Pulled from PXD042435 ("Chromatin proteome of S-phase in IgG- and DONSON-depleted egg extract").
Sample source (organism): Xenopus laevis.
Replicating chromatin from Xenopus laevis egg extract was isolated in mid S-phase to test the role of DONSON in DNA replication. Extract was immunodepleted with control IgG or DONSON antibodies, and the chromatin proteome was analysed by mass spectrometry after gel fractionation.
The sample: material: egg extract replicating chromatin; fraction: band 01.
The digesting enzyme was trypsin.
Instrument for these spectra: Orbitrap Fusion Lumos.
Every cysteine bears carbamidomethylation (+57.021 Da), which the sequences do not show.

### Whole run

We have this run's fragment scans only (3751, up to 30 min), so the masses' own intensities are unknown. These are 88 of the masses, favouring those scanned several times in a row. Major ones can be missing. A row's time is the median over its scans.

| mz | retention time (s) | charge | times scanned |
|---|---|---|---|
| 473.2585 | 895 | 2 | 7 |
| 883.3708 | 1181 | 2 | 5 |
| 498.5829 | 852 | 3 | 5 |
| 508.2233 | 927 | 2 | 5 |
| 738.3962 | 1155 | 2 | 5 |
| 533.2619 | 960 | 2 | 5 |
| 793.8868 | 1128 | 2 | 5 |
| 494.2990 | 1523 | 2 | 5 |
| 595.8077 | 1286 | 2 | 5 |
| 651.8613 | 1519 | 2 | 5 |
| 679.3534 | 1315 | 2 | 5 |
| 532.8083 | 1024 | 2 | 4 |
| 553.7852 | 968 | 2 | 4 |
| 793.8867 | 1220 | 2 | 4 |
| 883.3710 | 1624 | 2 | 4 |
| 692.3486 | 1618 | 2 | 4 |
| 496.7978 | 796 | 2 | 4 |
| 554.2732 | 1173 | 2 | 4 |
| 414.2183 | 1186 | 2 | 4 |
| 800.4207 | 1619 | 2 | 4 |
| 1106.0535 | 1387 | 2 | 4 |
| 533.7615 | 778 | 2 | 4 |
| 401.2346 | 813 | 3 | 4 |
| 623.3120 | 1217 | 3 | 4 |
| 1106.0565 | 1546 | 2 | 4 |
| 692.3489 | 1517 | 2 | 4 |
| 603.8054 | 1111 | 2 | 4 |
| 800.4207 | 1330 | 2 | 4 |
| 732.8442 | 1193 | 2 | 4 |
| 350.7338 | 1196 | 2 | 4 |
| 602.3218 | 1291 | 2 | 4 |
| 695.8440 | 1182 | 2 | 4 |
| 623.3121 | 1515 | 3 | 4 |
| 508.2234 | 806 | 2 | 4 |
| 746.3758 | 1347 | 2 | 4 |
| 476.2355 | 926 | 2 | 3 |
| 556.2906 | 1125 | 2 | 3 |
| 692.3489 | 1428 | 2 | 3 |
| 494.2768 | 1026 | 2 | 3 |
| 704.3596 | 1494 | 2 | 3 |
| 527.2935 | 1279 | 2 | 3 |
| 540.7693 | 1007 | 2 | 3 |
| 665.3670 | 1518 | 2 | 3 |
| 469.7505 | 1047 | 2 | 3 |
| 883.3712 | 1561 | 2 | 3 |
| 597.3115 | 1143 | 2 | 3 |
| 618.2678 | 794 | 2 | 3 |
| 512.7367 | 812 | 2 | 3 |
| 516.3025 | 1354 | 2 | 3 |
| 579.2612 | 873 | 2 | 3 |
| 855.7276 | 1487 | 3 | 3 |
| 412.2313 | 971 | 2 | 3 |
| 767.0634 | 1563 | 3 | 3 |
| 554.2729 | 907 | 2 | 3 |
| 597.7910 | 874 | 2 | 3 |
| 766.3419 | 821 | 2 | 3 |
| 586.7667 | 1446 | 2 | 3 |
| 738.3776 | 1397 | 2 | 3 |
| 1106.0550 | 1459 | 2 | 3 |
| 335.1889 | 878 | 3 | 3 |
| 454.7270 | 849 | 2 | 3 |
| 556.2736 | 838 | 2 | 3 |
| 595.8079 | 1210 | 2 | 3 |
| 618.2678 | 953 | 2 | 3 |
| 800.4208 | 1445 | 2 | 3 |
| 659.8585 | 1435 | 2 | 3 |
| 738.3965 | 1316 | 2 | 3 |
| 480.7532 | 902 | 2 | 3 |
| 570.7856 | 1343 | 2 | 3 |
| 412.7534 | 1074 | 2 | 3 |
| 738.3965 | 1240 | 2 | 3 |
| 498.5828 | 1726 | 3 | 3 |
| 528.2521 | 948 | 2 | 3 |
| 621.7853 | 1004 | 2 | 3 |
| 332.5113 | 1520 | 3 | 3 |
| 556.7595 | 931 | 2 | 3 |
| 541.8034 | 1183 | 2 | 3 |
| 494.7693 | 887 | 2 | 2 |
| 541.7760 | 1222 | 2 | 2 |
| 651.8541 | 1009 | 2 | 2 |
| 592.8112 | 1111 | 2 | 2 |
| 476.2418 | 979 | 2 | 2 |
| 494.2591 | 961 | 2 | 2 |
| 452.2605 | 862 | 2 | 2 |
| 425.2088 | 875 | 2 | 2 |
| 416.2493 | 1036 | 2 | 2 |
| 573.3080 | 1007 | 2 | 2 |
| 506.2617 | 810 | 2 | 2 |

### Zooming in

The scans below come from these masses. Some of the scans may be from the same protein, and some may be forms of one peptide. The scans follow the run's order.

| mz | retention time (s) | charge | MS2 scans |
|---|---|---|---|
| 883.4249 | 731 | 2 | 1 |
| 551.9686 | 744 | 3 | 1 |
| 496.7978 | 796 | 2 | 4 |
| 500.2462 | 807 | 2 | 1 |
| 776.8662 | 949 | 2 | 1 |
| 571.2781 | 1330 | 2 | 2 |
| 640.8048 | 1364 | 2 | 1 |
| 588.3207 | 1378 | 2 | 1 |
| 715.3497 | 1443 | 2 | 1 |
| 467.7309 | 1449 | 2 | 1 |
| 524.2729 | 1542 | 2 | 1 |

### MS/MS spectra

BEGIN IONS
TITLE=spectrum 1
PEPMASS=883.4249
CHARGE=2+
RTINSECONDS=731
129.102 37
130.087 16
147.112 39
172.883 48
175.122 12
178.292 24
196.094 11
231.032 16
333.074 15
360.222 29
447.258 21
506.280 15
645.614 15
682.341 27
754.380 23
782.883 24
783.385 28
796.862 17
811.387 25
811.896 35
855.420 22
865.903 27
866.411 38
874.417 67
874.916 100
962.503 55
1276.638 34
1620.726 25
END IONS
Fragment assignments: none made
Candidate: no peptide assigned

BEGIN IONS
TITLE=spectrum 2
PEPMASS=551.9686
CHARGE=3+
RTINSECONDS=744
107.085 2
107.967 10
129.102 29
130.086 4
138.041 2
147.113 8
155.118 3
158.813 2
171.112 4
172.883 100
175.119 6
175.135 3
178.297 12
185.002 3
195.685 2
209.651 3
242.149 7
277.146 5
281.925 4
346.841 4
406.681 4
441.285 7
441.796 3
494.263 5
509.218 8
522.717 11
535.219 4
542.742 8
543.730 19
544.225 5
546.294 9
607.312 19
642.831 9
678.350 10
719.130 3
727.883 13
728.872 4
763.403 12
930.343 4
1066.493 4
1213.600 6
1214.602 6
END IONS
Fragment assignments: {"147.113": "y1 +K", "494.263": "y10²⁺", "607.312": "y12²⁺ +PE", "642.831": "y13²⁺ +A", "678.350": "y14²⁺ +A", "727.883": "y15²⁺ +V", "763.403": "y16²⁺ +A", "441.285": "b5", "129.102": "y1-H2O", "130.086": "y1-NH3", "546.294": "precursor-NH3³⁺", "242.149": "internal AVA"}
Candidate: KAVAAPEGGNKENAAVK (confidence 0.90)
Protein: Protein B4 (b4, P15308)

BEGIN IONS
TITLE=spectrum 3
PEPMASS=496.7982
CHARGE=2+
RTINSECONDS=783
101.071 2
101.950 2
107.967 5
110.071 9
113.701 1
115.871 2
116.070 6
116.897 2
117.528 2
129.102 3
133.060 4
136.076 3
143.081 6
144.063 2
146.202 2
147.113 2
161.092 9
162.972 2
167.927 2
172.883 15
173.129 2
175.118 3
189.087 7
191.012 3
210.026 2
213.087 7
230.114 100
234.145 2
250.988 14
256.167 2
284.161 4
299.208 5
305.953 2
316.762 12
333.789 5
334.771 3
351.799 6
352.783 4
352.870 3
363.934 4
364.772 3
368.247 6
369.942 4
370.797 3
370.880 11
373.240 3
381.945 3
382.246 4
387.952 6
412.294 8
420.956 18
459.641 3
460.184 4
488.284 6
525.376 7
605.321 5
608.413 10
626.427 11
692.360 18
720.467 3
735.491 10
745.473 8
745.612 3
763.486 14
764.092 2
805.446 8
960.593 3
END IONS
Fragment assignments: none made
Candidate: unknown

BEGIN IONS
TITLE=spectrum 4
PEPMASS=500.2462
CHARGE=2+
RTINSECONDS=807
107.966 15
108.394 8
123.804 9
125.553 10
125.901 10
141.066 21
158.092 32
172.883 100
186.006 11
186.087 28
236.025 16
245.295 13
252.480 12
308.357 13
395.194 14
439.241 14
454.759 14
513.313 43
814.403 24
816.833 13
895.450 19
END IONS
Fragment assignments: none made
Candidate: no peptide assigned

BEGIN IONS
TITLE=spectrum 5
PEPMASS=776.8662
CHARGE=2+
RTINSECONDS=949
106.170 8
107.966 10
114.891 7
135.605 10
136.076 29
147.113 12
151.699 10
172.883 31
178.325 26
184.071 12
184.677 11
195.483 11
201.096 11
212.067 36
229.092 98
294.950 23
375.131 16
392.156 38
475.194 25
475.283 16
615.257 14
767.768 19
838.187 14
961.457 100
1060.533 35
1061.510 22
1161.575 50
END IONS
Fragment assignments: {"147.113": "y1 +K", "475.283": "y4 +SQI", "961.457": "y9", "1060.533": "y10 +V", "1161.575": "y11 +T", "229.092": "b2 +NN", "392.156": "b3 +Y", "212.067": "b2-NH3", "375.131": "b3-NH3", "475.194": "b4-H2O", "201.096": "a2", "136.076": "imm Y"}
Candidate: NNYTVGENADSQIK (confidence 0.90)
Protein: Histone H1.0-A (h1-0-a, P22845)

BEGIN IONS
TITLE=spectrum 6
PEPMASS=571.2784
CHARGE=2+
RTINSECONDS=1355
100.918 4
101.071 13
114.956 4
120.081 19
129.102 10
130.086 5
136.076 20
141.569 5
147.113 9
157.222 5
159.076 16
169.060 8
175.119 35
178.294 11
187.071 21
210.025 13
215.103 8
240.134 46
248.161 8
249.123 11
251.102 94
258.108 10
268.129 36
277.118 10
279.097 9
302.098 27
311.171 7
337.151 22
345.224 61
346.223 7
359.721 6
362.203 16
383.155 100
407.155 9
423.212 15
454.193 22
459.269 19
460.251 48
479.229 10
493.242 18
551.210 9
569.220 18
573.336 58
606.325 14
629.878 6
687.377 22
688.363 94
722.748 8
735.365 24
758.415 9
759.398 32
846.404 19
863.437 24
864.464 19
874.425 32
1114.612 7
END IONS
Fragment assignments: none made
Candidate: unassigned
Part of the spectrum fits: DYQELMNTK (2+, m/z 571.26): y1 147.113, y2 248.161, b2 279.097, y3 362.203, b3 407.155, y4 493.242, y5 606.325, y6 735.365

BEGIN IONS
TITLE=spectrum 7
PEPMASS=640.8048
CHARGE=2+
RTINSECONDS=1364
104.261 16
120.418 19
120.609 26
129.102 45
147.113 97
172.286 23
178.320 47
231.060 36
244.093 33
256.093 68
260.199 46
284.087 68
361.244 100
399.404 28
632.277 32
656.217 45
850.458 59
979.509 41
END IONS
Fragment assignments: none made
Candidate: not identified

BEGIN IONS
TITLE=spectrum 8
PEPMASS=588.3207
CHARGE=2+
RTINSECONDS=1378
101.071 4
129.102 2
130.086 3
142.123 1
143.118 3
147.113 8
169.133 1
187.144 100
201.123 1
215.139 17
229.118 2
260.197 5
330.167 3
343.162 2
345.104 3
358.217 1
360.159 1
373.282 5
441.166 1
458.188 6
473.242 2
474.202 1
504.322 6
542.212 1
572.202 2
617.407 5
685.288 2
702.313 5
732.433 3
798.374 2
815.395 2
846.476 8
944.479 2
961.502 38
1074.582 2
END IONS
Fragment assignments: {"147.113": "y1 +K", "260.197": "y2 +I", "373.282": "y3 +L", "504.322": "y4 +M", "617.407": "y5 +I", "732.433": "y6 +D", "846.476": "y7 +N", "961.502": "y8 +D", "1074.582": "y9 +L", "215.139": "b2 +TL", "330.167": "b3 +D", "129.102": "y1-H2O", "130.086": "y1-NH3", "944.479": "y8-NH3", "542.212": "b5-NH3", "187.144": "a2", "201.123": "internal LD-CO", "229.118": "internal LD", "343.162": "internal LDN", "345.104": "internal DND", "358.217": "internal IML", "360.159": "internal DIM", "458.188": "internal LDND", "473.242": "internal DIML", "474.202": "internal NDIM"}
Candidate: TLDNDIMLIK (confidence 0.99)
Protein: Trypsin (P00761, Sus scrofa), a common contaminant

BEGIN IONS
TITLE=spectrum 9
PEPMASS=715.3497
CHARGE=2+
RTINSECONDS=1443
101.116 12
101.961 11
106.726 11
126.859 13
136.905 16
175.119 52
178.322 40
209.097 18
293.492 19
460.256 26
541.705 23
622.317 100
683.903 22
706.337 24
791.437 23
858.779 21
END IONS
Fragment assignments: none made
Candidate: unknown

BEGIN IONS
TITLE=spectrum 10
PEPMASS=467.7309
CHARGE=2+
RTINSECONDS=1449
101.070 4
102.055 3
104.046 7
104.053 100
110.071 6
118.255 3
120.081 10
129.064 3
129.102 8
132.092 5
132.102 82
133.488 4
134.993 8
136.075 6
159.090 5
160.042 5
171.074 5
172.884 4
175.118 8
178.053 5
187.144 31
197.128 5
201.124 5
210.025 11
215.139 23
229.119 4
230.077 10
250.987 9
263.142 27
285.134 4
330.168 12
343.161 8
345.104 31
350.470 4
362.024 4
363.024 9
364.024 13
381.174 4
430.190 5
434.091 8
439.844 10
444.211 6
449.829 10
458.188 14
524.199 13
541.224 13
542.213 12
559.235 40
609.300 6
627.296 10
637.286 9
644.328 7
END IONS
Against scan 8, this peptide measures about 241.18 Da lighter. Recurring here: that scan's b2 and b3. Shifted by that mass: that scan's y3 to 132.102 (y1 here), y4 to 263.142 (y2 here).
Fragment assignments: {"132.102": "y1 +L", "263.142": "y2 +M", "215.139": "b2 +TL", "330.168": "b3 +D", "444.211": "b4 +N", "559.235": "b5 +D", "197.128": "b2-H2O", "541.224": "b5-H2O", "542.213": "b5-NH3", "187.144": "a2", "201.124": "internal LD-CO", "229.119": "internal LD", "230.077": "internal DN", "343.161": "internal LDN", "345.104": "internal DND", "458.188": "internal LDND", "104.053": "imm M"}
Candidate: TLDNDIML (confidence 0.98)
Protein: Trypsin (P00761, Sus scrofa), a common contaminant

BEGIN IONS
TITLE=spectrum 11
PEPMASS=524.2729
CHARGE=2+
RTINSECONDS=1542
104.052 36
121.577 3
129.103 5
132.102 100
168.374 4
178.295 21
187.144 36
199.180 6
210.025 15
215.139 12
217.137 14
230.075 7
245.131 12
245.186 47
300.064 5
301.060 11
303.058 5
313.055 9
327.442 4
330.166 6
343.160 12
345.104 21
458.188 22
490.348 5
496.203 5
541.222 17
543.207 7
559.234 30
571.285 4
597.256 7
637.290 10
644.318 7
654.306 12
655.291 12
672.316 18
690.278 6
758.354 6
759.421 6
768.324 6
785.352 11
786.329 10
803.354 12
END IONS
Against scan 10, this peptide measures about 113.08 Da heavier. Recurring here: scan 10's b2, b3, b5 and y1.
Fragment assignments: {"132.102": "y1 +I", "245.186": "y2 +L", "215.139": "b2 +TL", "330.166": "b3 +D", "559.234": "b5 +ND", "672.316": "b6 +I", "803.354": "b7 +M", "541.222": "b5-H2O", "654.306": "b6-H2O", "655.291": "b6-NH3", "785.352": "b7-H2O", "786.329": "b7-NH3", "187.144": "a2", "217.137": "internal IM-CO", "230.075": "internal DN", "245.131": "internal IM", "343.160": "internal LDN", "345.104": "internal DND", "458.188": "internal LDND", "104.052": "imm M"}
Candidate: TLDNDIMLI (confidence 0.98)
Protein: Trypsin (P00761, Sus scrofa), a common contaminant

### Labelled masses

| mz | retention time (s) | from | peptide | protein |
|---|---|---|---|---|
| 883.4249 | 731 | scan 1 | unassigned | - |
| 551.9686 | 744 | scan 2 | KAVAAPEGGNKENAAVK | b4 |
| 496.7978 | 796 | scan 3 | unassigned | - |
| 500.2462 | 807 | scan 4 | unassigned | - |
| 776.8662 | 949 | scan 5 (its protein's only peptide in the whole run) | NNYTVGENADSQIK | h1-0-a (rests on one peptide) |
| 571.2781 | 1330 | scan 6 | unassigned | - |
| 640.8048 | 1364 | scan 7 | unassigned | - |
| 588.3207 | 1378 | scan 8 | TLDNDIMLIK | Trypsin (P00761) of Sus scrofa, a contaminant |
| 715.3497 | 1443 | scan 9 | unassigned | - |
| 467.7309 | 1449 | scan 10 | TLDNDIML | Trypsin (P00761) of Sus scrofa, a contaminant |
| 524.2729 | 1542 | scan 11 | TLDNDIMLI | Trypsin (P00761) of Sus scrofa, a contaminant |

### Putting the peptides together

- Scans 8, 10 and 11: 3 peptides of Trypsin (P00761, Sus scrofa), a common contaminant. These scans cover residues 88-97 of its 231 residues.